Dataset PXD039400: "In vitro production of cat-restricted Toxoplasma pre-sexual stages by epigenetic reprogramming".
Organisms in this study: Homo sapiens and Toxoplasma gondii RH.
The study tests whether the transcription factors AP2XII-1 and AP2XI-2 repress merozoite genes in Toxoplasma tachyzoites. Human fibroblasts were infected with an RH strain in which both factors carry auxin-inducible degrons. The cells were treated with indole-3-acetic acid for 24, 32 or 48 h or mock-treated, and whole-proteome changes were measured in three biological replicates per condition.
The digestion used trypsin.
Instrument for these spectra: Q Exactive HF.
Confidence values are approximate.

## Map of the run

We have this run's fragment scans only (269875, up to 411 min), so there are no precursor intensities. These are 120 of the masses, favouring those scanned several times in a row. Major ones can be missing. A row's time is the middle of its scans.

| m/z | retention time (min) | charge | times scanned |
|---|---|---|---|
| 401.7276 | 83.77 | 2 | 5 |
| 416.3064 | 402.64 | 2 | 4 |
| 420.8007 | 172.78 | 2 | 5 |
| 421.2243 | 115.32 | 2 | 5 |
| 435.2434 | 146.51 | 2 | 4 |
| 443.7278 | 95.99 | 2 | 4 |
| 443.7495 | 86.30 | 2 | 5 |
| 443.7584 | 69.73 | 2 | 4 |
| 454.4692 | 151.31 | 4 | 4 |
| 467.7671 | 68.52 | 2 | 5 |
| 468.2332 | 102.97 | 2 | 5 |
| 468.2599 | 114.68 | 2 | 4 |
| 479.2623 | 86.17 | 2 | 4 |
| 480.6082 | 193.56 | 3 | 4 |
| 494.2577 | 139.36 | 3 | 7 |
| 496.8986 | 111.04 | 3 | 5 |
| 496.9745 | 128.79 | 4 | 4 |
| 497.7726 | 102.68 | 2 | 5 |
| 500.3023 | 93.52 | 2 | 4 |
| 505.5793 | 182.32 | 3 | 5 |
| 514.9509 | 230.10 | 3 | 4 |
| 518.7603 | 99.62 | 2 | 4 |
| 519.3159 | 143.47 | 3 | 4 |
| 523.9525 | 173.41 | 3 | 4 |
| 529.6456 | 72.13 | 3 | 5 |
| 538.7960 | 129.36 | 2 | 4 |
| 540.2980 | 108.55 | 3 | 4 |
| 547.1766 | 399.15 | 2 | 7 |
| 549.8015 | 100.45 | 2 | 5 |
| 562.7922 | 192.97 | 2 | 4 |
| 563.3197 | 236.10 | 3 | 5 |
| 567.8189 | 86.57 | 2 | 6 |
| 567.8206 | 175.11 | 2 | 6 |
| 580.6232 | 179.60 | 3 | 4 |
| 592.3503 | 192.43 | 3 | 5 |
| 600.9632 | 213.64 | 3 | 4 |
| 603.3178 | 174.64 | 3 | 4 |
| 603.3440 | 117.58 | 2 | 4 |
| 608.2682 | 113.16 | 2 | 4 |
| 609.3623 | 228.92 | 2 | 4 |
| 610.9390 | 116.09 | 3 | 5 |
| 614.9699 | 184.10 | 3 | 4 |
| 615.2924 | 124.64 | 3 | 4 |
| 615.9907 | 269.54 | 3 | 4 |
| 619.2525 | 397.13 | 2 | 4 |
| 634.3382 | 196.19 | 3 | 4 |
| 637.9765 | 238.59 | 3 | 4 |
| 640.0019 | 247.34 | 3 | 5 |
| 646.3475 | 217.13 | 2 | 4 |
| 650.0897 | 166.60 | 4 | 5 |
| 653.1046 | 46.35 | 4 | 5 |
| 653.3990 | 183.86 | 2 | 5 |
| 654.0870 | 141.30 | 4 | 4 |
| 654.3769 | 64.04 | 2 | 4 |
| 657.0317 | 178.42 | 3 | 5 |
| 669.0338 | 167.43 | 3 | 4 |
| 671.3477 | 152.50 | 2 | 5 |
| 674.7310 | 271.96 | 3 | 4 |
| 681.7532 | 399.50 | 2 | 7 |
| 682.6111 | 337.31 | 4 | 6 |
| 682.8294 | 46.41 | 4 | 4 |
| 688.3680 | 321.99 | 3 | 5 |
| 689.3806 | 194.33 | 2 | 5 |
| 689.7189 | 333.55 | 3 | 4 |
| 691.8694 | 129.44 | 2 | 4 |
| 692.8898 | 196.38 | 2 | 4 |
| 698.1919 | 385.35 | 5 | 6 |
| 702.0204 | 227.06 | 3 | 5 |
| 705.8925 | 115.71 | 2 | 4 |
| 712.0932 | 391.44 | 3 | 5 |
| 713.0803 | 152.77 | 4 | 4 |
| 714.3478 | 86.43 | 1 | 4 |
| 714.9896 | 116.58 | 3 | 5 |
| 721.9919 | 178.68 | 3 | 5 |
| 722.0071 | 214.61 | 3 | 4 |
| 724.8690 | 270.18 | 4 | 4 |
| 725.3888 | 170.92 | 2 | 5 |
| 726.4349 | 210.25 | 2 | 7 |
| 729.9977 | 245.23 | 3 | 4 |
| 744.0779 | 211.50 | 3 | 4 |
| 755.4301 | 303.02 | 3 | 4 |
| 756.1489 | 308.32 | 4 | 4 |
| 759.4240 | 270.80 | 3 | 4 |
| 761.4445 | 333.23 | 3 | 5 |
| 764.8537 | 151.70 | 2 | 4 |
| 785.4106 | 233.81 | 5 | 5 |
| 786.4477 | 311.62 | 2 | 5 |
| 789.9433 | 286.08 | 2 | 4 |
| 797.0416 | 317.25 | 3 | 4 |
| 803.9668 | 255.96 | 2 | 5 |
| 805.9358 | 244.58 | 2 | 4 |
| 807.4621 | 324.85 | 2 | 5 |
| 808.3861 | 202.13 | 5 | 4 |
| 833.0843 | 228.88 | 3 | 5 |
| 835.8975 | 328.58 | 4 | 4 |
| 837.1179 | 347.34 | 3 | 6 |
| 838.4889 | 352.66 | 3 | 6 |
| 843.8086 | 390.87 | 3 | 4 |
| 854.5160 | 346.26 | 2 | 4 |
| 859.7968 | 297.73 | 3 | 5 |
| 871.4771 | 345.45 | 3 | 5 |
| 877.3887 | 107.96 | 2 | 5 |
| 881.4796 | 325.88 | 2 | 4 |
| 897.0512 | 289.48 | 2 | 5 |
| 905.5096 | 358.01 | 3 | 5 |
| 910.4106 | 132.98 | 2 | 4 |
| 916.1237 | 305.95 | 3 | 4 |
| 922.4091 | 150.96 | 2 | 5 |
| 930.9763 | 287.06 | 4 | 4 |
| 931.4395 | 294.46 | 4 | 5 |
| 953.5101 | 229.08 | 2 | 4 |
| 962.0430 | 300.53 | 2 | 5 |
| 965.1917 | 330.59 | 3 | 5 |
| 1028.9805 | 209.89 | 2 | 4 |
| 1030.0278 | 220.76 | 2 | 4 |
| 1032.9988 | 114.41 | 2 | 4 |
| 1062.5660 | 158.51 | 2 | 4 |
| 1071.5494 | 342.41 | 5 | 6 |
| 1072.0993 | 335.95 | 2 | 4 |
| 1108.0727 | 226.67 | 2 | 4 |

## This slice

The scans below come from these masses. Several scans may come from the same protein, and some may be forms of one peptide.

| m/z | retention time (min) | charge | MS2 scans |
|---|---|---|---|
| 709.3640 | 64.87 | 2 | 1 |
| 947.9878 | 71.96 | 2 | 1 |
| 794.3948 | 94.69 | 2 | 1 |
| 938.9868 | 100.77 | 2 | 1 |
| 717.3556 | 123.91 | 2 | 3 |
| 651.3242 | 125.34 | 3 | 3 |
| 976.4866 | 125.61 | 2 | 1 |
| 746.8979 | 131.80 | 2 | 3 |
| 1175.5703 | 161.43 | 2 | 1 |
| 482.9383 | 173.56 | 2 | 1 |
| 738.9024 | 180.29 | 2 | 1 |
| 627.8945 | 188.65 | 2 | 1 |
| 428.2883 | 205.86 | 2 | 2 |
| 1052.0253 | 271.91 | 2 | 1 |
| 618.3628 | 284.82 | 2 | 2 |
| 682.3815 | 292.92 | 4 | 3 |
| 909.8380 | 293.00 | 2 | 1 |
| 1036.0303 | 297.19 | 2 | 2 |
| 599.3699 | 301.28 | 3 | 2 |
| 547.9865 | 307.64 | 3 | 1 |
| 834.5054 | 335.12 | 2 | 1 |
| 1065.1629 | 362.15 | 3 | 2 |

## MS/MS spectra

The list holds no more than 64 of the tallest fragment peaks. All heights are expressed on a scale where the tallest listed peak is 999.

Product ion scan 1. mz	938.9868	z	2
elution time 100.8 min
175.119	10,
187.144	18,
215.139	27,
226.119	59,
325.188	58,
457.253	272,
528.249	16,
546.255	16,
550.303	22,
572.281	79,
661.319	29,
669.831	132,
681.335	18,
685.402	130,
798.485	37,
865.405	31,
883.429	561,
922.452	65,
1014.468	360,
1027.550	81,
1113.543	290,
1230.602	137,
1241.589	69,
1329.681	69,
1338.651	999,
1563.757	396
Possible identities: {"TLVPQPQVMPVDDPQGR": "99%"}
From: Signal recognition particle subunit SRP68 (BN1205_076480, A0A0F7UWW5, Toxoplasma gondii)
Matched peaks:
| m/z | ion |
|---|---|
| 175.119 | y1 |
| 187.144 | a2 |
| 215.139 | b2 |
| 226.119 | int(PQ) |
| 325.188 | int(VPQ) |
| 457.253 | y4 |
| 550.303 | int(PQPQV) |
| 572.281 | y5 |
| 661.319 | y12-17^2 |
| 669.831 | y12^2 |
| 681.335 | int(PQPQVM) |
| 883.429 | y8 |
| 1014.468 | y9 |
| 1113.543 | y10 |
| 1241.589 | y11 |
| 1338.651 | y12 |
| 1563.757 | y14 |

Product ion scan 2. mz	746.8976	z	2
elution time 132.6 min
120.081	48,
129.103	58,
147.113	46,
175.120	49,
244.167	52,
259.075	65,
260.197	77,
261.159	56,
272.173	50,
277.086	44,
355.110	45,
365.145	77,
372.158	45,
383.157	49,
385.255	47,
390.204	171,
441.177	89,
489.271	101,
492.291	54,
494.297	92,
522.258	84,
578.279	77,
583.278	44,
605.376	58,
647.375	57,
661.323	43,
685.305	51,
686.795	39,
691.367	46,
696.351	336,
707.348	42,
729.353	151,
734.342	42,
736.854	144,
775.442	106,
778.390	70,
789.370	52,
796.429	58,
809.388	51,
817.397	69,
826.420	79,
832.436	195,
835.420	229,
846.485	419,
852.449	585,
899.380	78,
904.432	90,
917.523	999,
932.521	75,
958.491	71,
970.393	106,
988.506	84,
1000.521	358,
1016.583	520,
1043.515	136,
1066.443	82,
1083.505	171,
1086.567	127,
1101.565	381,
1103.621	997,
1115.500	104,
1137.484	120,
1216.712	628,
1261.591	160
Possible identities: {"EM[+15.9949]LSVAAQYVLPR": "99%"}
From: Signal recognition particle subunit SRP68 (BN1205_076480, A0A0F7UWW5, Toxoplasma gondii)
Matched peaks:
| m/z | ion |
|---|---|
| 175.120 | y1 |
| 259.075 | b2-18 |
| 272.173 | y2 |
| 277.086 | b2 |
| 372.158 | b3-18 |
| 385.255 | y3 |
| 775.442 | y6 |
| 846.485 | y7 |
| 917.523 | y8 |
| 1016.583 | y9 |
| 1103.621 | y10 |
| 1216.712 | y11 |

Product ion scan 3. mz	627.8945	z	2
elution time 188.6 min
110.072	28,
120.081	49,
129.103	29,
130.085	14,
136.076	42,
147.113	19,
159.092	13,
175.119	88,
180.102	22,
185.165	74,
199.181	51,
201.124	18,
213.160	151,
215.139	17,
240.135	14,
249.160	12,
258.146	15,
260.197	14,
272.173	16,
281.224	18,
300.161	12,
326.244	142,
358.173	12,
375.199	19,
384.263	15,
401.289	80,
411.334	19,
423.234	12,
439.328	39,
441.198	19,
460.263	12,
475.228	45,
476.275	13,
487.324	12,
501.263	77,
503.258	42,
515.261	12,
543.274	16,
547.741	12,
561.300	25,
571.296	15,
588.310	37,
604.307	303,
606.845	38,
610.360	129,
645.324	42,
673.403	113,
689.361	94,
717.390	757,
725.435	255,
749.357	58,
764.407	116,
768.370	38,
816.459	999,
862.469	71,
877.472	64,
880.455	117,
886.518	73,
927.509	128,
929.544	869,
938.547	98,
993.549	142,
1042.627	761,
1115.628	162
Possible identities: {"VLLLVLTQAER": "99%"}
From: Signal recognition particle subunit SRP68 (BN1205_076480, A0A0F7UWW5, Toxoplasma gondii)
Matched peaks:
| m/z | ion |
|---|---|
| 175.119 | y1 |
| 185.165 | a2 |
| 213.160 | b2 |
| 215.139 | int(LT) |
| 326.244 | b3 |
| 358.173 | y3-17 |
| 375.199 | y3 |
| 411.334 | a4 |
| 439.328 | b4 |
| 503.258 | y4 |
| 604.307 | y5 |
| 717.390 | y6 |
| 816.459 | y7 |
| 929.544 | y8 |
| 1042.627 | y9 |

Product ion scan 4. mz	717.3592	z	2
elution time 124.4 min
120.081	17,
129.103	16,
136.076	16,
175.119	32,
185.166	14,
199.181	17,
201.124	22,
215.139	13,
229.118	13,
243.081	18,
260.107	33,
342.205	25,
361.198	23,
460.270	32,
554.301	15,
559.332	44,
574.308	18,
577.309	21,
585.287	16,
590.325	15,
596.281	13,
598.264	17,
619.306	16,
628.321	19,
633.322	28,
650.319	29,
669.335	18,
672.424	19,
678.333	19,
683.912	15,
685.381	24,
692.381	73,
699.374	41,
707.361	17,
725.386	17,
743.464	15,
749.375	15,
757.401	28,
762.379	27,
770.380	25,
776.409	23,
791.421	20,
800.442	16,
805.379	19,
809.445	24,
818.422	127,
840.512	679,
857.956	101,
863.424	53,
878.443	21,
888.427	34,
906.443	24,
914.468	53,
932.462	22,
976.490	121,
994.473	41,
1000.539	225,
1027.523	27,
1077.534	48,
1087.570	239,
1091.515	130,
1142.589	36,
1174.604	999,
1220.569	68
Possible identities: {"MQSSC[+57.0215]PALVVWR": "99%"}
From: Signal recognition particle subunit SRP68 (BN1205_076480, A0A0F7UWW5, Toxoplasma gondii)
Matched peaks:
| m/z | ion |
|---|---|
| 175.119 | y1 |
| 243.081 | b2-17 |
| 260.107 | b2 |
| 361.198 | y2 |
| 460.270 | y3 |
| 559.332 | y4 |
| 672.424 | y5 |
| 743.464 | y6 |
| 840.512 | y7 |
| 1000.539 | y8 |
| 1087.570 | y9 |
| 1174.604 | y10 |

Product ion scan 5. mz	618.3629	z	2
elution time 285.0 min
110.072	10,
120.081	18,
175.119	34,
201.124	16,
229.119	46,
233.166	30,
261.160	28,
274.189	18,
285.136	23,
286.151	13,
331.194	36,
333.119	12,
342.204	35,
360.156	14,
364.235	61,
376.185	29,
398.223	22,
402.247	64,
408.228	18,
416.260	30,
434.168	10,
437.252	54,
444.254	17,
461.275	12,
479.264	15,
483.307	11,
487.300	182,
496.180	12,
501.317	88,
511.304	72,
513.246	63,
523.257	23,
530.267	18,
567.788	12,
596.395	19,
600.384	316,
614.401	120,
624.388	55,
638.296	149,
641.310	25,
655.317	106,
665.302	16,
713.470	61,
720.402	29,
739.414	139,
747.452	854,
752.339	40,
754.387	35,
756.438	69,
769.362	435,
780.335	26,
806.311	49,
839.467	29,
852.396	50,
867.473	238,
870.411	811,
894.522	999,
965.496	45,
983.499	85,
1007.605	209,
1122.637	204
Possible identities: {"LDIFFIALQR": "99%"}
From: Signal recognition particle subunit SRP68 (BN1205_076480, A0A0F7UWW5, Toxoplasma gondii)
Matched peaks:
| m/z | ion |
|---|---|
| 120.081 | imm F |
| 175.119 | y1 |
| 201.124 | a2 |
| 229.119 | b2 |
| 233.166 | int(IF-28) |
| 261.160 | int(IF) |
| 286.151 | y2-17 |
| 342.204 | b3 |
| 376.185 | int(DIF) |
| 408.228 | int(IFF) |
| 416.260 | y3 |
| 479.264 | int(FFIA) |
| 487.300 | y4 |
| 523.257 | int(DIFF) |
| 600.384 | y5 |
| 747.452 | y6 |
| 894.522 | y7 |
| 1007.605 | y8 |
| 1122.637 | y9 |

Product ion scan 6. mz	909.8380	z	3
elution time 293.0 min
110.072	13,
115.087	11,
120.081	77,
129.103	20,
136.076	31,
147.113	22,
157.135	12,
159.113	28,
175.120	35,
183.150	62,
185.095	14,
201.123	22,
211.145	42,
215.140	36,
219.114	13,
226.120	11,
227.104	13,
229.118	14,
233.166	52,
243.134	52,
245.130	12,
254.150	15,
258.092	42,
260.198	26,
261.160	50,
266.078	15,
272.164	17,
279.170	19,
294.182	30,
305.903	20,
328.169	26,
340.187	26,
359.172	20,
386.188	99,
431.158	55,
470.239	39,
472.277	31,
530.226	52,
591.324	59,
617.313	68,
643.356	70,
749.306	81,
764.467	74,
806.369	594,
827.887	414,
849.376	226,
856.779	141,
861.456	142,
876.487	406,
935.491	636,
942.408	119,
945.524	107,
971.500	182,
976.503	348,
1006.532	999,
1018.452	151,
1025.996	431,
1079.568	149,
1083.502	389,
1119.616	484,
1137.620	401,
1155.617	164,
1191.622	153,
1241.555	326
Possible identities: {"LEPLPC[+57.0215]KPILFDLALASYGRPDLK at M+1": "90%"}
From: Signal recognition particle subunit SRP68 (BN1205_076480, A0A0F7UWW5, Toxoplasma gondii)
Matched peaks:
| m/z | ion |
|---|---|
| 120.081 | imm F |
| 129.103 | y1-18 |
| 136.076 | imm Y |
| 147.113 | y1 |
| 215.140 | a2 |
| 243.134 | b2 |
| 260.198 | y2 |
| 340.187 | b3 |
| 386.188 | int(PC[+57.0215]K) |
| 472.277 | y4 |
| 1006.532 | y9 |
| 1119.616 | y10 |
| 1137.620 | y20^2 |

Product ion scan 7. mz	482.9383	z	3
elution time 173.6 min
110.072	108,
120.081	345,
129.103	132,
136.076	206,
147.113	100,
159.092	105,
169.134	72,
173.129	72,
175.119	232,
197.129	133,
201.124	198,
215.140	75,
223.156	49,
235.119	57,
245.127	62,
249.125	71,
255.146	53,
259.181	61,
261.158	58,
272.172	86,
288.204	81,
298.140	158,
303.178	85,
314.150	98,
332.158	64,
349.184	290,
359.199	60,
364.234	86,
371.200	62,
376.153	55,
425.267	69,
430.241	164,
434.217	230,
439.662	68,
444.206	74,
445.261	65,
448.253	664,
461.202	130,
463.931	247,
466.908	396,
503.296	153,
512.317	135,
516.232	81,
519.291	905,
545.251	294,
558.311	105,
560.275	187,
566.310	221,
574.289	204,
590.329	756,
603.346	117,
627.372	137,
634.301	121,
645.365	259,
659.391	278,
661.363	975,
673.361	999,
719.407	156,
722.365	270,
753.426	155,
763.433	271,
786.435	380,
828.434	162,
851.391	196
Possible identities: {"LPEAYVLAAAVSSR": "99%"}
From: Signal recognition particle subunit SRP68 (BN1205_076480, A0A0F7UWW5, Toxoplasma gondii)
Matched peaks:
| m/z | ion |
|---|---|
| 136.076 | imm Y |
| 175.119 | y1 |
| 245.127 | y2-17 |
| 298.140 | int(PEA) |
| 332.158 | y3-17 |
| 349.184 | y3 |
| 430.241 | y4-18 |
| 448.253 | y4 |
| 461.202 | int(PEAY) |
| 519.291 | y5 |
| 560.275 | int(PEAYV) |
| 574.289 | b5 |
| 590.329 | y6 |
| 645.365 | a6 |
| 661.363 | y7 |
| 673.361 | b6 |
| 786.435 | b7 |

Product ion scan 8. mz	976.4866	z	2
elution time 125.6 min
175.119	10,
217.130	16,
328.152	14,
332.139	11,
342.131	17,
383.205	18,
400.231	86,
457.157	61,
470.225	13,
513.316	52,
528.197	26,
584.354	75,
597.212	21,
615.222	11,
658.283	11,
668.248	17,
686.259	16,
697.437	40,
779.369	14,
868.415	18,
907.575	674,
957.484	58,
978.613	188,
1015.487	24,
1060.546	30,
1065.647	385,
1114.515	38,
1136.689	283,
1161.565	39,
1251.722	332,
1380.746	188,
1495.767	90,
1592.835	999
Possible identities: {"AAGC[+57.0215]PDEDASAPLLALPQR": "99%"}
From: Signal recognition particle subunit SRP68 (BN1205_076480, A0A0F7UWW5, Toxoplasma gondii)
Matched peaks:
| m/z | ion |
|---|---|
| 175.119 | y1 |
| 342.131 | int(PDE) |
| 383.205 | y3-17 |
| 400.231 | y3 |
| 457.157 | int(PDED) |
| 513.316 | y4 |
| 528.197 | int(PDEDA) |
| 584.354 | y5 |
| 697.437 | y6 |
| 868.415 | y16-17^2 |
| 907.575 | y8 |
| 978.613 | y9 |
| 1065.647 | y10 |
| 1136.689 | y11 |
| 1380.746 | y13 |
| 1495.767 | y14 |
| 1592.835 | y15 |

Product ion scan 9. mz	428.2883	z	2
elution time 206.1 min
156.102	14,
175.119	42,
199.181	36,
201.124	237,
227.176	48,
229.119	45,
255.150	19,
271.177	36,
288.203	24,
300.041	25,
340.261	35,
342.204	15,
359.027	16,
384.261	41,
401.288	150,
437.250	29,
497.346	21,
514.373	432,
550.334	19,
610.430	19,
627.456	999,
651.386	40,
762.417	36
Possible identities: {"DILLLLR": "80%", "DLLLLLR": "20%"}
Leucine and isoleucine cannot be told apart here.
From: Signal recognition particle subunit SRP68 (BN1205_076480, A0A0F7UWW5, Toxoplasma gondii)
Matched peaks, assuming the first:
| m/z | ion |
|---|---|
| 175.119 | y1 |
| 199.181 | int(IL-28) |
| 201.124 | a2 |
| 227.176 | int(IL) |
| 229.119 | b2 |
| 271.177 | y2-17 |
| 288.203 | y2 |
| 340.261 | int(ILL) |
| 342.204 | b3 |
| 384.261 | y3-17 |
| 401.288 | y3 |
| 497.346 | y4-17 |
| 514.373 | y4 |
| 610.430 | y5-17 |
| 627.456 | y5 |

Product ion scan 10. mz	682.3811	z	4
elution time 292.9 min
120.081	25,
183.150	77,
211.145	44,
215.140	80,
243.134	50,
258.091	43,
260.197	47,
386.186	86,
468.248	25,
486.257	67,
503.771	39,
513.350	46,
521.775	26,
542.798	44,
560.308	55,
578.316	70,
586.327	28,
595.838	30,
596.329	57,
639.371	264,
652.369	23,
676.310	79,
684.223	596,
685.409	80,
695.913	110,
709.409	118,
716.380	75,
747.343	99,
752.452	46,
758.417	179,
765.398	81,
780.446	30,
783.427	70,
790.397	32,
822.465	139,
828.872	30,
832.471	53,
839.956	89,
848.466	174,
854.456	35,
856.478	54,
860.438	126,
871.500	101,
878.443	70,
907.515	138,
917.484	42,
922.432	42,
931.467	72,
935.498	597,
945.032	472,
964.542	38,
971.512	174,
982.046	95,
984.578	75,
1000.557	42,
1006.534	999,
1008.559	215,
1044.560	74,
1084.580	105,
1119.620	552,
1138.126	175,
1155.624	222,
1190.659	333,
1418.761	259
Possible identities: {"LEPLPC[+57.0215]KPILFDLALASYGRPDLK": "99%"}
From: Signal recognition particle subunit SRP68 (BN1205_076480, A0A0F7UWW5, Toxoplasma gondii)
Matched peaks:
| m/z | ion |
|---|---|
| 120.081 | imm F |
| 183.150 | int(PL-28) |
| 211.145 | int(PL) |
| 215.140 | a2 |
| 243.134 | b2 |
| 258.091 | int(PC[+57.0215]) |
| 260.197 | y2 |
| 386.186 | int(PC[+57.0215]K) |
| 468.248 | b8^2 |
| 503.771 | y9^2 |
| 560.308 | y10^2 |
| 586.327 | int(PILFD) |
| 595.838 | y11^2 |
| 652.369 | y12^2 |
| 685.409 | y6 |
| 709.409 | int(PC[+57.0215]KPIL) |
| 783.427 | y14^2 |
| 839.956 | y15^2 |
| 848.466 | y7 |
| 907.515 | a8 |
| 917.484 | b8-18 |
| 935.498 | b8 |
| 945.032 | y17^2 |
| 1000.557 | y18-17^2 |
| 1006.534 | y9 |
| 1119.620 | y10 |
| 1190.659 | y11 |
| 1418.761 | y13 |

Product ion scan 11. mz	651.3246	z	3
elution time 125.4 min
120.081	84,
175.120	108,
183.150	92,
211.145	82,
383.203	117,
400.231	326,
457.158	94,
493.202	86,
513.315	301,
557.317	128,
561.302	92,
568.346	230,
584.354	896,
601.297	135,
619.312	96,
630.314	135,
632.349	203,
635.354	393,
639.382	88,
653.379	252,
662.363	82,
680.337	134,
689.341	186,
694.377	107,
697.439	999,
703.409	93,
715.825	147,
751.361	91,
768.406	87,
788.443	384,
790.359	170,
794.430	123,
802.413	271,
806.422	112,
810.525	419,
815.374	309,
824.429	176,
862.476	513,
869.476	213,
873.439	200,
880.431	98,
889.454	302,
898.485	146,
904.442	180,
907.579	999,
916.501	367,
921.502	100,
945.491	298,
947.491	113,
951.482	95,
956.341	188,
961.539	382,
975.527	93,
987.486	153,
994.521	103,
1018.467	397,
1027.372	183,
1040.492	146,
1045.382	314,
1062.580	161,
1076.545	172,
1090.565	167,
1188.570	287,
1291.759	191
Same neutral mass as scan 8, in a different charge state and at about the same time. Shared peaks include scan 8's y1, y3, y4, y5, y6 and y8.
Possible identities: {"AAGC[+57.0215]PDEDASAPLLALPQR": "90%"}
From: Signal recognition particle subunit SRP68 (BN1205_076480, A0A0F7UWW5, Toxoplasma gondii)
Matched peaks:
| m/z | ion |
|---|---|
| 175.120 | y1 |
| 383.203 | y3-17 |
| 400.231 | y3 |
| 457.158 | int(PDED) |
| 513.315 | y4 |
| 584.354 | y5 |
| 697.439 | y6 |
| 810.525 | y7 |
| 907.579 | y8 |
| 956.341 | b10-18 |
| 1027.372 | b11-18 |
| 1045.382 | b11 |

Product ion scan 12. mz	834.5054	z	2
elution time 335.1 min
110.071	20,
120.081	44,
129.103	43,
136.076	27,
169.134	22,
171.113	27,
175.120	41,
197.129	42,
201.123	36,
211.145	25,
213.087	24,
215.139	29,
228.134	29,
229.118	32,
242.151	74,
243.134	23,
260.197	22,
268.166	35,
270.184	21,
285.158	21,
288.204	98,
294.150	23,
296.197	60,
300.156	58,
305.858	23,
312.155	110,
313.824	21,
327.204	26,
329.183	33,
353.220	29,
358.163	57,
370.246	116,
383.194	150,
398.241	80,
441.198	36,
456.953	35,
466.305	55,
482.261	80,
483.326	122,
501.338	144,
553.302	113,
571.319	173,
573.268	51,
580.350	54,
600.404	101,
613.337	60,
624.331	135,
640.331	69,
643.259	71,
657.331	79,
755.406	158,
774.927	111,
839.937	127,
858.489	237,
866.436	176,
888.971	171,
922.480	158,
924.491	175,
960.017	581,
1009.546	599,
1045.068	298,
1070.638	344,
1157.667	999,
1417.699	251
Possible identities: {"GVLGALSLVEEVQLLK": "99%"}
From: Signal recognition particle subunit SRP68 (BN1205_076480, A0A0F7UWW5, Toxoplasma gondii)
Matched peaks:
| m/z | ion |
|---|---|
| 129.103 | a2 |
| 242.151 | int(LGA) |
| 260.197 | y2 |
| 270.184 | b3 |
| 327.204 | b4 |
| 329.183 | int(GALS) |
| 358.163 | int(VEE) |
| 370.246 | a5 |
| 398.241 | b5 |
| 483.326 | y4-18 |
| 501.338 | y4 |
| 580.350 | b7-18 |
| 600.404 | y5 |
| 858.489 | y7 |
| 1070.638 | y9 |
| 1157.667 | y10 |

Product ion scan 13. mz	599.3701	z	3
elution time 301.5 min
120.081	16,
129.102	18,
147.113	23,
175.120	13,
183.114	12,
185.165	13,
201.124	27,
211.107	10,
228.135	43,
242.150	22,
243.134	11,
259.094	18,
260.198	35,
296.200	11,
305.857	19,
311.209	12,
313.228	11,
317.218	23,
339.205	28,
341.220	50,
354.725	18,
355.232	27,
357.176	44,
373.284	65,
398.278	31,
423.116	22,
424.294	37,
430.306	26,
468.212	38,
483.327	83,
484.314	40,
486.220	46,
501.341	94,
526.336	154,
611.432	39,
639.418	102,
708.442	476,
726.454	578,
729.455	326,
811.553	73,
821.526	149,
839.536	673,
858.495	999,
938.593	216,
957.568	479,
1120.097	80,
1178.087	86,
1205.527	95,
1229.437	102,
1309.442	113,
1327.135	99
Against scan 12, the neutral mass is about 128.09 Da heavier. Recurring here: that scan's y2, y4 and y7. Moved by the same mass: scan 12's b3 to 398.278 (b4 here), b5 to 526.336 (b6 here).
Possible identities: {"KGVLGALSLVEEVQLLK": "99%"}
From: Signal recognition particle subunit SRP68 (BN1205_076480, A0A0F7UWW5, Toxoplasma gondii)
Matched peaks:
| m/z | ion |
|---|---|
| 129.102 | y1-18 |
| 147.113 | y1 |
| 183.114 | int(LS-18) |
| 201.124 | int(LS) |
| 228.135 | int(VQ) |
| 242.150 | int(QL) |
| 259.094 | int(EE) |
| 260.198 | y2 |
| 311.209 | b7-18^2 |
| 341.220 | int(VQL) |
| 354.725 | b8-18^2 |
| 357.176 | int(EVQ) |
| 373.284 | y3 |
| 398.278 | b4 |
| 483.327 | y4-18 |
| 484.314 | y4-17 |
| 486.220 | int(EEVQ) |
| 501.341 | y4 |
| 526.336 | b6 |
| 639.418 | b7 |
| 708.442 | b8-18 |
| 726.454 | b8 |
| 729.455 | y6 |
| 821.526 | b9-18 |
| 839.536 | b9 |
| 858.495 | y7 |
| 957.568 | y8 |

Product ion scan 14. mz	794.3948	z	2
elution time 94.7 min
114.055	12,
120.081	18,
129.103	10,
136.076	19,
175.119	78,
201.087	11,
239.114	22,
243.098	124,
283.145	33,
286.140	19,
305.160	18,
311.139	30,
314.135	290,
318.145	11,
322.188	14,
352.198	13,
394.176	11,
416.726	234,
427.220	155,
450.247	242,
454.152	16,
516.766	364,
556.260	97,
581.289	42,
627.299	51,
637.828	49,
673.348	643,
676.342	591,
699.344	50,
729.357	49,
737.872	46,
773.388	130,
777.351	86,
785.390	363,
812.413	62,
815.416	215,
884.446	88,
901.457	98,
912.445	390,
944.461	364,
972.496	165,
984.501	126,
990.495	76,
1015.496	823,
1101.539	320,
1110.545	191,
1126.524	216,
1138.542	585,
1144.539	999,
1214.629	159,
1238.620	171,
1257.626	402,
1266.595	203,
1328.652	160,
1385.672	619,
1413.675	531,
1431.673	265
Possible identities: {"[+42.0106]-AEALEAERPEGAFR": "99%"}
From: Signal recognition particle subunit SRP68 (BN1205_076480, A0A0F7UWW5, Toxoplasma gondii)
Matched peaks:
| m/z | ion |
|---|---|
| 114.055 | b1 |
| 120.081 | imm F |
| 175.119 | y1 |
| 201.087 | int(EA) |
| 243.098 | b2 |
| 286.140 | a3 |
| 305.160 | y2-17 |
| 314.135 | b3 |
| 322.188 | y2 |
| 416.726 | y7^2 |
| 427.220 | b4 |
| 450.247 | y4 |
| 516.766 | y9^2 |
| 556.260 | b5 |
| 581.289 | y10^2 |
| 627.299 | b6 |
| 637.828 | y11^2 |
| 673.348 | y12^2 |
| 676.342 | y6 |
| 729.357 | y13-17^2 |
| 737.872 | y13^2 |
| 785.390 | precursor-18^2 |
| 815.416 | y7-17 |
| 884.446 | a8 |
| 912.445 | b8 |
| 944.461 | y8-17 |
| 1015.496 | y9-17 |
| 1110.545 | a10 |
| 1138.542 | b10 |
| 1144.539 | y10-17 |
| 1257.626 | y11-17 |
| 1266.595 | b12 |
| 1328.652 | y12-17 |
| 1385.672 | a13 |
| 1413.675 | b13 |

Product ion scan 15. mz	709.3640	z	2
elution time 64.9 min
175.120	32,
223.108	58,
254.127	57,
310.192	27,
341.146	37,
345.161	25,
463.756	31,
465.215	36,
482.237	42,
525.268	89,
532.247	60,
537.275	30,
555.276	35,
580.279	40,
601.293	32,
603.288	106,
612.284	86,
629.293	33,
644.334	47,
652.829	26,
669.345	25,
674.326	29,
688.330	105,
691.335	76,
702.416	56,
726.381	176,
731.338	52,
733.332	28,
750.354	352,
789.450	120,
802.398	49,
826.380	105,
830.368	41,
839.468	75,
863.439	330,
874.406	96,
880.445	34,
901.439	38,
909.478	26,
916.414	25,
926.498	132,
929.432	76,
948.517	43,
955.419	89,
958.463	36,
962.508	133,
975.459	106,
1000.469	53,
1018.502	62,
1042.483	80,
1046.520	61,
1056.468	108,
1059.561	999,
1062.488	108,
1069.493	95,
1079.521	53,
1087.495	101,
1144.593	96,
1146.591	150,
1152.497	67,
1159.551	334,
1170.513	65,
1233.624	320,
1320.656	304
Possible identities: {"LC[+57.0215]AFHSGGVASLAK": "90%"}
From: Signal recognition particle subunit SRP68 (BN1205_076480, A0A0F7UWW5, Toxoplasma gondii)
Matched peaks:
| m/z | ion |
|---|---|
| 345.161 | b3 |
| 463.756 | y10^2 |
| 465.215 | b9^2 |
| 601.293 | a5 |
| 629.293 | b5 |
| 652.829 | y13^2 |
| 702.416 | y8 |
| 789.450 | y9 |
| 830.368 | b8 |
| 901.439 | a9 |
| 909.478 | y10-17 |
| 926.498 | y10 |
| 929.432 | b9 |
| 1000.469 | b10 |
| 1069.493 | b11-18 |
| 1087.495 | b11 |
| 1144.593 | y12 |
Probable second peptide in the scan: PSSSPVIFAGGQDR (2+, m/z 709.36): y1 175.120, y5 532.247, b6 555.276, y6 603.288, y7 750.354, y8 863.439, y9 962.508, y10 1059.561, y11 1146.591, y12 1233.624, y13 1320.656

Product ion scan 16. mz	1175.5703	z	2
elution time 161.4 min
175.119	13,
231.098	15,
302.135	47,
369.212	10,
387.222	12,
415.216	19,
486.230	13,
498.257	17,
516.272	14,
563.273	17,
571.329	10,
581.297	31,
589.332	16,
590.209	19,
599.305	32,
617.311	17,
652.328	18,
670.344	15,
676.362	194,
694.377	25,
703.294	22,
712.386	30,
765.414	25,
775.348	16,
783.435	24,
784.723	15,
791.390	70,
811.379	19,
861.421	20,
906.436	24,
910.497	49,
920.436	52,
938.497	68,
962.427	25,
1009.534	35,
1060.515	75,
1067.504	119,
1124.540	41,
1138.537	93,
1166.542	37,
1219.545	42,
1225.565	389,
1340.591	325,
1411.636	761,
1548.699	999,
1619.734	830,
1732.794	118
Possible identities: {"TEALTTLAHADSAFEDSTLAER at M+1": "99%"}
From: Signal recognition particle subunit SRP68 (BN1205_076480, A0A0F7UWW5, Toxoplasma gondii)
Matched peaks:
| m/z | ion |
|---|---|
| 175.119 | y1 |
| 231.098 | b2 |
| 302.135 | b3 |
| 387.222 | a4 |
| 415.216 | b4 |
| 498.257 | b5-18 |
| 516.272 | b5 |
| 589.332 | y5 |
| 599.305 | b6-18 |
| 617.311 | b6 |
| 676.362 | y6 |
| 712.386 | b7-18 |
| 783.435 | b8-18 |
| 791.390 | y7 |
| 910.497 | a9 |
| 920.436 | y8 |
| 938.497 | b9 |
| 1009.534 | b10 |
| 1067.504 | y9 |
| 1138.537 | y10 |
| 1166.542 | precursor-17^2 |
| 1225.565 | y11 |
| 1340.591 | y12 |
| 1411.636 | y13 |
| 1548.699 | y14 |
| 1619.734 | y15 |

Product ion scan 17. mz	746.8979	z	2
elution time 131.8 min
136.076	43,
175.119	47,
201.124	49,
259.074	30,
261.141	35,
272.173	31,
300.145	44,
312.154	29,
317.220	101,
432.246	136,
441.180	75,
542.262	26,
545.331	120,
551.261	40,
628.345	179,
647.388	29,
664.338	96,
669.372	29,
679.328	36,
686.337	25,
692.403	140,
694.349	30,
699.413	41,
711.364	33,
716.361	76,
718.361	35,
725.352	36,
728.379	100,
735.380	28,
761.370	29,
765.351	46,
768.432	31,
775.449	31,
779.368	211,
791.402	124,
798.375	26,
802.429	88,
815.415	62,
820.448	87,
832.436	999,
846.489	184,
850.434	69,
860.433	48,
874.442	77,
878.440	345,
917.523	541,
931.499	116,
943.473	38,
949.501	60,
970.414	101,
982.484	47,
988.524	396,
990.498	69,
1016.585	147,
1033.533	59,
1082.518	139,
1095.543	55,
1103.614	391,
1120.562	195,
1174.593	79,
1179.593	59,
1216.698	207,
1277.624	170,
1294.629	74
Same precursor as scan 2. Shared peaks include that scan's y1, y2, y6, y7, y8, y9, y10 and y11.
Possible identities: {"EM[+15.9949]LSVAAQYVLPR": "99%"}
From: Signal recognition particle subunit SRP68 (BN1205_076480, A0A0F7UWW5, Toxoplasma gondii)
Matched peaks:
| m/z | ion |
|---|---|
| 136.076 | imm Y |
| 175.119 | y1 |
| 259.074 | b2-18 |
| 272.173 | y2 |
| 647.388 | y5 |
| 775.449 | y6 |
| 846.489 | y7 |
| 917.523 | y8 |
| 1016.585 | y9 |
| 1103.614 | y10 |
| 1216.698 | y11 |

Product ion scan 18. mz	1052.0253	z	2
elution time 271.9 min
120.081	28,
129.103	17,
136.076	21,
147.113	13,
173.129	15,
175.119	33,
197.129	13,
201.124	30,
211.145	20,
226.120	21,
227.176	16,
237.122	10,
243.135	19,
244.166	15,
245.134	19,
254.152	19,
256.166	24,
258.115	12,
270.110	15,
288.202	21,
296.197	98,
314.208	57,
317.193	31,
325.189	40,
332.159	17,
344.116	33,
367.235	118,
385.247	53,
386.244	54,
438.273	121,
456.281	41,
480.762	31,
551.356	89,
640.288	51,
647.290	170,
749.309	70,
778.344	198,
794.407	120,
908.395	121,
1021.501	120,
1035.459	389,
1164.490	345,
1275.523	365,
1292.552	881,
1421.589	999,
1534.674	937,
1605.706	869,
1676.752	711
Possible identities: {"LSILAALEQEQENW[+31.9898]EAAR": "85%", "something else": "15%"}
From: Signal recognition particle subunit SRP68 (BN1205_076480, A0A0F7UWW5, Toxoplasma gondii)
Matched peaks:
| m/z | ion |
|---|---|
| 173.129 | a2 |
| 175.119 | y1 |
| 201.124 | b2 |
| 227.176 | int(IL) |
| 243.135 | int(LE) |
| 256.166 | int(LAA) |
| 296.197 | b3-18 |
| 314.208 | b3 |
| 317.193 | y3 |
| 385.247 | int(SILA) |
| 551.356 | b6-18 |
| 778.344 | y6 |
| 1035.459 | y8 |
| 1164.490 | y9 |
| 1275.523 | y10-17 |
| 1292.552 | y10 |
| 1421.589 | y11 |
| 1534.674 | y12 |
| 1605.706 | y13 |
| 1676.752 | y14 |

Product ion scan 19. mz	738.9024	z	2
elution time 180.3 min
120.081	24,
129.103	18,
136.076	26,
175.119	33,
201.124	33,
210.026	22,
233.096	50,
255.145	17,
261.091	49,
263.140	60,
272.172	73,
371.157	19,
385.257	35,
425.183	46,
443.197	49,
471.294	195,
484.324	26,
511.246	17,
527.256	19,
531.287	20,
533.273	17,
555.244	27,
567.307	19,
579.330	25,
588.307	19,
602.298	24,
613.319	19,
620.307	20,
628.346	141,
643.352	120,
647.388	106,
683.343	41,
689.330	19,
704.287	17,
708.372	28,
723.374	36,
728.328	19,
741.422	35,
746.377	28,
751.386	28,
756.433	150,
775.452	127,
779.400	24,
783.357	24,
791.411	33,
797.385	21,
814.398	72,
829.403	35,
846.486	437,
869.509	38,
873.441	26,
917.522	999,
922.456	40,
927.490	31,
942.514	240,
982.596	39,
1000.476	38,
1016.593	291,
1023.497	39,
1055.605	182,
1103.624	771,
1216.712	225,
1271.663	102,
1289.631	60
Against scan 2, the neutral mass is about 15.99 Da lighter. Shared peaks include scan 2's y2, y3, y6, y7, y8, y9, y10 and y11. Shifted by that mass: that scan's b2 to 261.091.
Possible identities: {"EMLSVAAQYVLPR": "99%"}
From: Signal recognition particle subunit SRP68 (BN1205_076480, A0A0F7UWW5, Toxoplasma gondii)
Matched peaks:
| m/z | ion |
|---|---|
| 136.076 | imm Y |
| 175.119 | y1 |
| 201.124 | int(LS) |
| 233.096 | a2 |
| 255.145 | y2-17 |
| 261.091 | b2 |
| 263.140 | int(YV) |
| 272.172 | y2 |
| 385.257 | y3 |
| 443.197 | b4-18 |
| 484.324 | y4 |
| 647.388 | y5 |
| 775.452 | y6 |
| 846.486 | y7 |
| 917.522 | y8 |
| 1016.593 | y9 |
| 1103.624 | y10 |
| 1216.712 | y11 |

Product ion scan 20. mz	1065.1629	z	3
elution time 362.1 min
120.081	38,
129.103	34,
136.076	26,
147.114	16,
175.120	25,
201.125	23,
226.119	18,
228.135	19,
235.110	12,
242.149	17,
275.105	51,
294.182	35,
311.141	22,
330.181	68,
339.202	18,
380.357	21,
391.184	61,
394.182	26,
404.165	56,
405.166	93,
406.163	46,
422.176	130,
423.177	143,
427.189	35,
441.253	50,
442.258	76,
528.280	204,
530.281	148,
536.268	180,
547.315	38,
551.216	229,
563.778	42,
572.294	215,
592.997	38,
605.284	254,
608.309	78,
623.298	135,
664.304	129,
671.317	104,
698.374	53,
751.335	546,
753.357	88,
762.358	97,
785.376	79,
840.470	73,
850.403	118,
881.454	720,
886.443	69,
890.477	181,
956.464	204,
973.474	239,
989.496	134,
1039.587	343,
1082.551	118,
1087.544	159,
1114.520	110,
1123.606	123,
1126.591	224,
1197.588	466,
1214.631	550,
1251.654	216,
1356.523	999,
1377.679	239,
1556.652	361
Possible identities: {"QPHALPAEEVAAYFLSLGC[+57.0215]EC[+57.0215]VSLC[+57.0215]DEK": "90%"}
From: Signal recognition particle subunit SRP68 (BN1205_076480, A0A0F7UWW5, Toxoplasma gondii)
Matched peaks:
| m/z | ion |
|---|---|
| 120.081 | imm F |
| 129.103 | y1-18 |
| 136.076 | imm Y |
| 147.114 | y1 |
| 201.125 | int(LS) |
| 226.119 | b2 |
| 235.110 | int(AY) |
| 242.149 | int(VAA) |
| 311.141 | int(YF) |
| 391.184 | y3 |
| 530.281 | b5-17 |
| 551.216 | y4 |
| 563.778 | b11-17^2 |
| 572.294 | b11^2 |
| 664.304 | y5 |
| 698.374 | b7-17 |
| 751.335 | y6 |
| 850.403 | y7 |
| 956.464 | b9-17 |
| 973.474 | b9 |
| 1197.588 | b12-17 |
| 1214.631 | b12 |
| 1356.523 | y11 |
| 1377.679 | b13 |
| 1556.652 | y13 |

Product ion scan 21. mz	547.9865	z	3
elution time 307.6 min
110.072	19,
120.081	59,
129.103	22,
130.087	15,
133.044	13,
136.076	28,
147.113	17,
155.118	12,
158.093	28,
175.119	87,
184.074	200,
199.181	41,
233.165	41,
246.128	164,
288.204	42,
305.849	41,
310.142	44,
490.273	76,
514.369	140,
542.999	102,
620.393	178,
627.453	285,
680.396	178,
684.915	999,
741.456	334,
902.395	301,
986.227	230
Possible identities: {"C[+57.0215]LEVERDILLLLR": "99%"}
From: Signal recognition particle subunit SRP68 (BN1205_076480, A0A0F7UWW5, Toxoplasma gondii)
Matched peaks:
| m/z | ion |
|---|---|
| 133.044 | a1 |
| 158.093 | y1-17 |
| 175.119 | y1 |
| 246.128 | a2 |
| 288.204 | y2 |
| 514.369 | y4 |
| 620.393 | y10^2 |
| 627.453 | y5 |
| 684.915 | y11^2 |
| 741.456 | y12^2 |
| 902.395 | b7 |

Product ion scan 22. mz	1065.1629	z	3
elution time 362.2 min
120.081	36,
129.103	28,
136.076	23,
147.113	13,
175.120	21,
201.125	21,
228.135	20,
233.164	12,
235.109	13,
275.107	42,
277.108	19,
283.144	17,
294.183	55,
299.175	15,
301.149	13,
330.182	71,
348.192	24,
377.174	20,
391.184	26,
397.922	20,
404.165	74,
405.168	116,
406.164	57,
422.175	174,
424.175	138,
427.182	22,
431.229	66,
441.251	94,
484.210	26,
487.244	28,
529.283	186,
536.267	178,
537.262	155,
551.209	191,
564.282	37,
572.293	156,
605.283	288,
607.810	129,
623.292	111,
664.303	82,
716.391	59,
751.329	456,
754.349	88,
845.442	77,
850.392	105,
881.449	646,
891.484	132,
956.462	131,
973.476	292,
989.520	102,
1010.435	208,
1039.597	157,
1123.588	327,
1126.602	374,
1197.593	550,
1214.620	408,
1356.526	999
Same precursor as scan 20 and at about the same time. Shared peaks include that scan's b12, y1, y3, y4, y5, y6, y7 and y11.
Possible identities: {"QPHALPAEEVAAYFLSLGC[+57.0215]EC[+57.0215]VSLC[+57.0215]DEK": "90%"}
From: Signal recognition particle subunit SRP68 (BN1205_076480, A0A0F7UWW5, Toxoplasma gondii)
Matched peaks:
| m/z | ion |
|---|---|
| 120.081 | imm F |
| 129.103 | y1-18 |
| 136.076 | imm Y |
| 147.113 | y1 |
| 201.125 | int(LS) |
| 235.109 | int(AY) |
| 330.182 | int(FLS-18) |
| 348.192 | int(FLS) |
| 391.184 | y3 |
| 427.182 | int(PAEE) |
| 487.244 | b9^2 |
| 529.283 | b5-18 |
| 551.209 | y4 |
| 572.293 | b11^2 |
| 607.810 | b12^2 |
| 664.303 | y5 |
| 751.329 | y6 |
| 850.392 | y7 |
| 956.462 | b9-17 |
| 973.476 | b9 |
| 1010.435 | y8 |
| 1197.593 | b12-17 |
| 1214.620 | b12 |
| 1356.526 | y11 |

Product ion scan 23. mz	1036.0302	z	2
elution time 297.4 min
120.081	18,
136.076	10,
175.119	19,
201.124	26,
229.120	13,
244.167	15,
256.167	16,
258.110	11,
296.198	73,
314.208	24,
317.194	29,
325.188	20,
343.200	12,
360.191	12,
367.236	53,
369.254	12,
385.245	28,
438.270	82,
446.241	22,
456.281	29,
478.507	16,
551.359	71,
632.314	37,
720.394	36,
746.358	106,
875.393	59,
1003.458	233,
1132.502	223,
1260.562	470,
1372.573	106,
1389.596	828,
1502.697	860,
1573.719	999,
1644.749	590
Relative to scan 18, the neutral mass is about 31.99 Da lighter. Recurring here: that scan's b2, b3, y1 and y3. Moved by the same mass: scan 18's y6 to 746.358, y8 to 1003.458, y9 to 1132.502, y10 to 1260.562, y11 to 1389.596.
Possible identities: {"LSILAALEQEQENWEAAR": "99%"}
From: Signal recognition particle subunit SRP68 (BN1205_076480, A0A0F7UWW5, Toxoplasma gondii)
Matched peaks:
| m/z | ion |
|---|---|
| 175.119 | y1 |
| 201.124 | b2 |
| 256.167 | int(LAA) |
| 258.110 | int(EQ) |
| 296.198 | b3-18 |
| 314.208 | b3 |
| 317.194 | y3 |
| 385.245 | int(SILA) |
| 446.241 | y4 |
| 551.359 | b6-18 |
| 632.314 | y5 |
| 746.358 | y6 |
| 875.393 | y7 |
| 1003.458 | y8 |
| 1132.502 | y9 |
| 1260.562 | y10 |
| 1372.573 | y11-17 |
| 1389.596 | y11 |
| 1502.697 | y12 |
| 1573.719 | y13 |
| 1644.749 | y14 |

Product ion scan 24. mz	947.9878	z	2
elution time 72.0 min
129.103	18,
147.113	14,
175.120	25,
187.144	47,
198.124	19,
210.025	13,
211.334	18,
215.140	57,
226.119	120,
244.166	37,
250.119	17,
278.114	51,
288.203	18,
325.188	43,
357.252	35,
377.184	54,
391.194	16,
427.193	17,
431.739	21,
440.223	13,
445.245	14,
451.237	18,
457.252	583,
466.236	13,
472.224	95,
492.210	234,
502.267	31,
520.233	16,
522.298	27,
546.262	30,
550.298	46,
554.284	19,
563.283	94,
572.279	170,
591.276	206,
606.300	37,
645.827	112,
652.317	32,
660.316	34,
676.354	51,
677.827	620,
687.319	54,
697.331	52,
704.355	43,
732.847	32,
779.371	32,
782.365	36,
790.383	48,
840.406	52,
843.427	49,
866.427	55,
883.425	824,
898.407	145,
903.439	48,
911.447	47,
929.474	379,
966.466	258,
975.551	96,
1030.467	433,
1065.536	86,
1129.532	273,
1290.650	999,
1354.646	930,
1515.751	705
Possible identities: {"TLVPQPQVM[+15.9949]PVDDPQGR at M+2": "99%"}
From: Signal recognition particle subunit SRP68 (BN1205_076480, A0A0F7UWW5, Toxoplasma gondii)
Matched peaks:
| m/z | ion |
|---|---|
| 175.120 | y1 |
| 187.144 | a2 |
| 198.124 | int(PQ-28) |
| 215.140 | b2 |
| 226.119 | int(PQ) |
| 325.188 | int(VPQ) |
| 440.223 | y4-17 |
| 457.252 | y4 |
| 472.224 | int(PQVM[+15.9949]) |
| 522.298 | b5-17 |
| 550.298 | int(PQPQV) |
| 572.279 | y5 |
| 645.827 | y12-64^2 |
| 677.827 | y12^2 |
| 697.331 | int(PQPQVM[+15.9949]) |
| 732.847 | y13-18^2 |
| 790.383 | y14^2 |
| 883.425 | y8 |
| 966.466 | y9-64 |
| 1030.467 | y9 |
| 1065.536 | y10-64 |
| 1129.532 | y10 |
| 1290.650 | y12-64 |
| 1354.646 | y12 |
| 1515.751 | b14-18 |

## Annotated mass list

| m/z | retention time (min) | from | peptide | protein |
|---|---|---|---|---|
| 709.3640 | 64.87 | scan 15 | LC[+57.0215]AFHSGGVASLAK | Signal recognition particle subunit SRP68 (A0A0F7UWW5) |
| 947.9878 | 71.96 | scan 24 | TLVPQPQVM[+15.9949]PVDDPQGR at M+2 | Signal recognition particle subunit SRP68 (A0A0F7UWW5) |
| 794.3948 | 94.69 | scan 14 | [+42.0106]-AEALEAERPEGAFR | Signal recognition particle subunit SRP68 (A0A0F7UWW5) |
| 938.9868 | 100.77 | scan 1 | TLVPQPQVMPVDDPQGR | Signal recognition particle subunit SRP68 (A0A0F7UWW5) |
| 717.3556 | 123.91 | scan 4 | MQSSC[+57.0215]PALVVWR | Signal recognition particle subunit SRP68 (A0A0F7UWW5) |
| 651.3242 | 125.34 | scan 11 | AAGC[+57.0215]PDEDASAPLLALPQR | Signal recognition particle subunit SRP68 (A0A0F7UWW5) |
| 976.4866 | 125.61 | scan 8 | AAGC[+57.0215]PDEDASAPLLALPQR | Signal recognition particle subunit SRP68 (A0A0F7UWW5) |
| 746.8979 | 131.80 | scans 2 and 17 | EM[+15.9949]LSVAAQYVLPR | Signal recognition particle subunit SRP68 (A0A0F7UWW5) |
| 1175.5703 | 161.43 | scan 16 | TEALTTLAHADSAFEDSTLAER at M+1 | Signal recognition particle subunit SRP68 (A0A0F7UWW5) |
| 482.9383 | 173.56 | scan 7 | LPEAYVLAAAVSSR | Signal recognition particle subunit SRP68 (A0A0F7UWW5) |
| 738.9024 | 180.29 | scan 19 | EMLSVAAQYVLPR | Signal recognition particle subunit SRP68 (A0A0F7UWW5) |
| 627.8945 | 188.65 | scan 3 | VLLLVLTQAER | Signal recognition particle subunit SRP68 (A0A0F7UWW5) |
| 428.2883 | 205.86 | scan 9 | DILLLLR (I or L uncertain) | Signal recognition particle subunit SRP68 (A0A0F7UWW5) |
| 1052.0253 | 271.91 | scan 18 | LSILAALEQEQENW[+31.9898]EAAR | Signal recognition particle subunit SRP68 (A0A0F7UWW5) |
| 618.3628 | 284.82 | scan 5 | LDIFFIALQR | Signal recognition particle subunit SRP68 (A0A0F7UWW5) |
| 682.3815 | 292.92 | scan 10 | LEPLPC[+57.0215]KPILFDLALASYGRPDLK | Signal recognition particle subunit SRP68 (A0A0F7UWW5) |
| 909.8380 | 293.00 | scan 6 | LEPLPC[+57.0215]KPILFDLALASYGRPDLK at M+1 | Signal recognition particle subunit SRP68 (A0A0F7UWW5) |
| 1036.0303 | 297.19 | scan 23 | LSILAALEQEQENWEAAR | Signal recognition particle subunit SRP68 (A0A0F7UWW5) |
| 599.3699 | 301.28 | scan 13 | KGVLGALSLVEEVQLLK | Signal recognition particle subunit SRP68 (A0A0F7UWW5) |
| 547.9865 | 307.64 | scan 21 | C[+57.0215]LEVERDILLLLR | Signal recognition particle subunit SRP68 (A0A0F7UWW5) |
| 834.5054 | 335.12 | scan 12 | GVLGALSLVEEVQLLK | Signal recognition particle subunit SRP68 (A0A0F7UWW5) |
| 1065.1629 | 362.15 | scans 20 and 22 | QPHALPAEEVAAYFLSLGC[+57.0215]EC[+57.0215]VSLC[+57.0215]DEK | Signal recognition particle subunit SRP68 (A0A0F7UWW5) |

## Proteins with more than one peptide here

- Scans 1, 2, 3, 4, 5, 6, 7, 8, 9, 10, 11, 12, 13, 14, 15, 16, 17, 18, 19, 20, 21, 22, 23 and 24: 17 peptides of Signal recognition particle subunit SRP68 (BN1205_076480, A0A0F7UWW5, Toxoplasma gondii). These scans cover residues 2-15, 80-90, 182-209, 219-236, 276-289, 307-318, 331-369, 425-437, 518-531, 534-560, 584-602 and 620-656 of its 678 residues.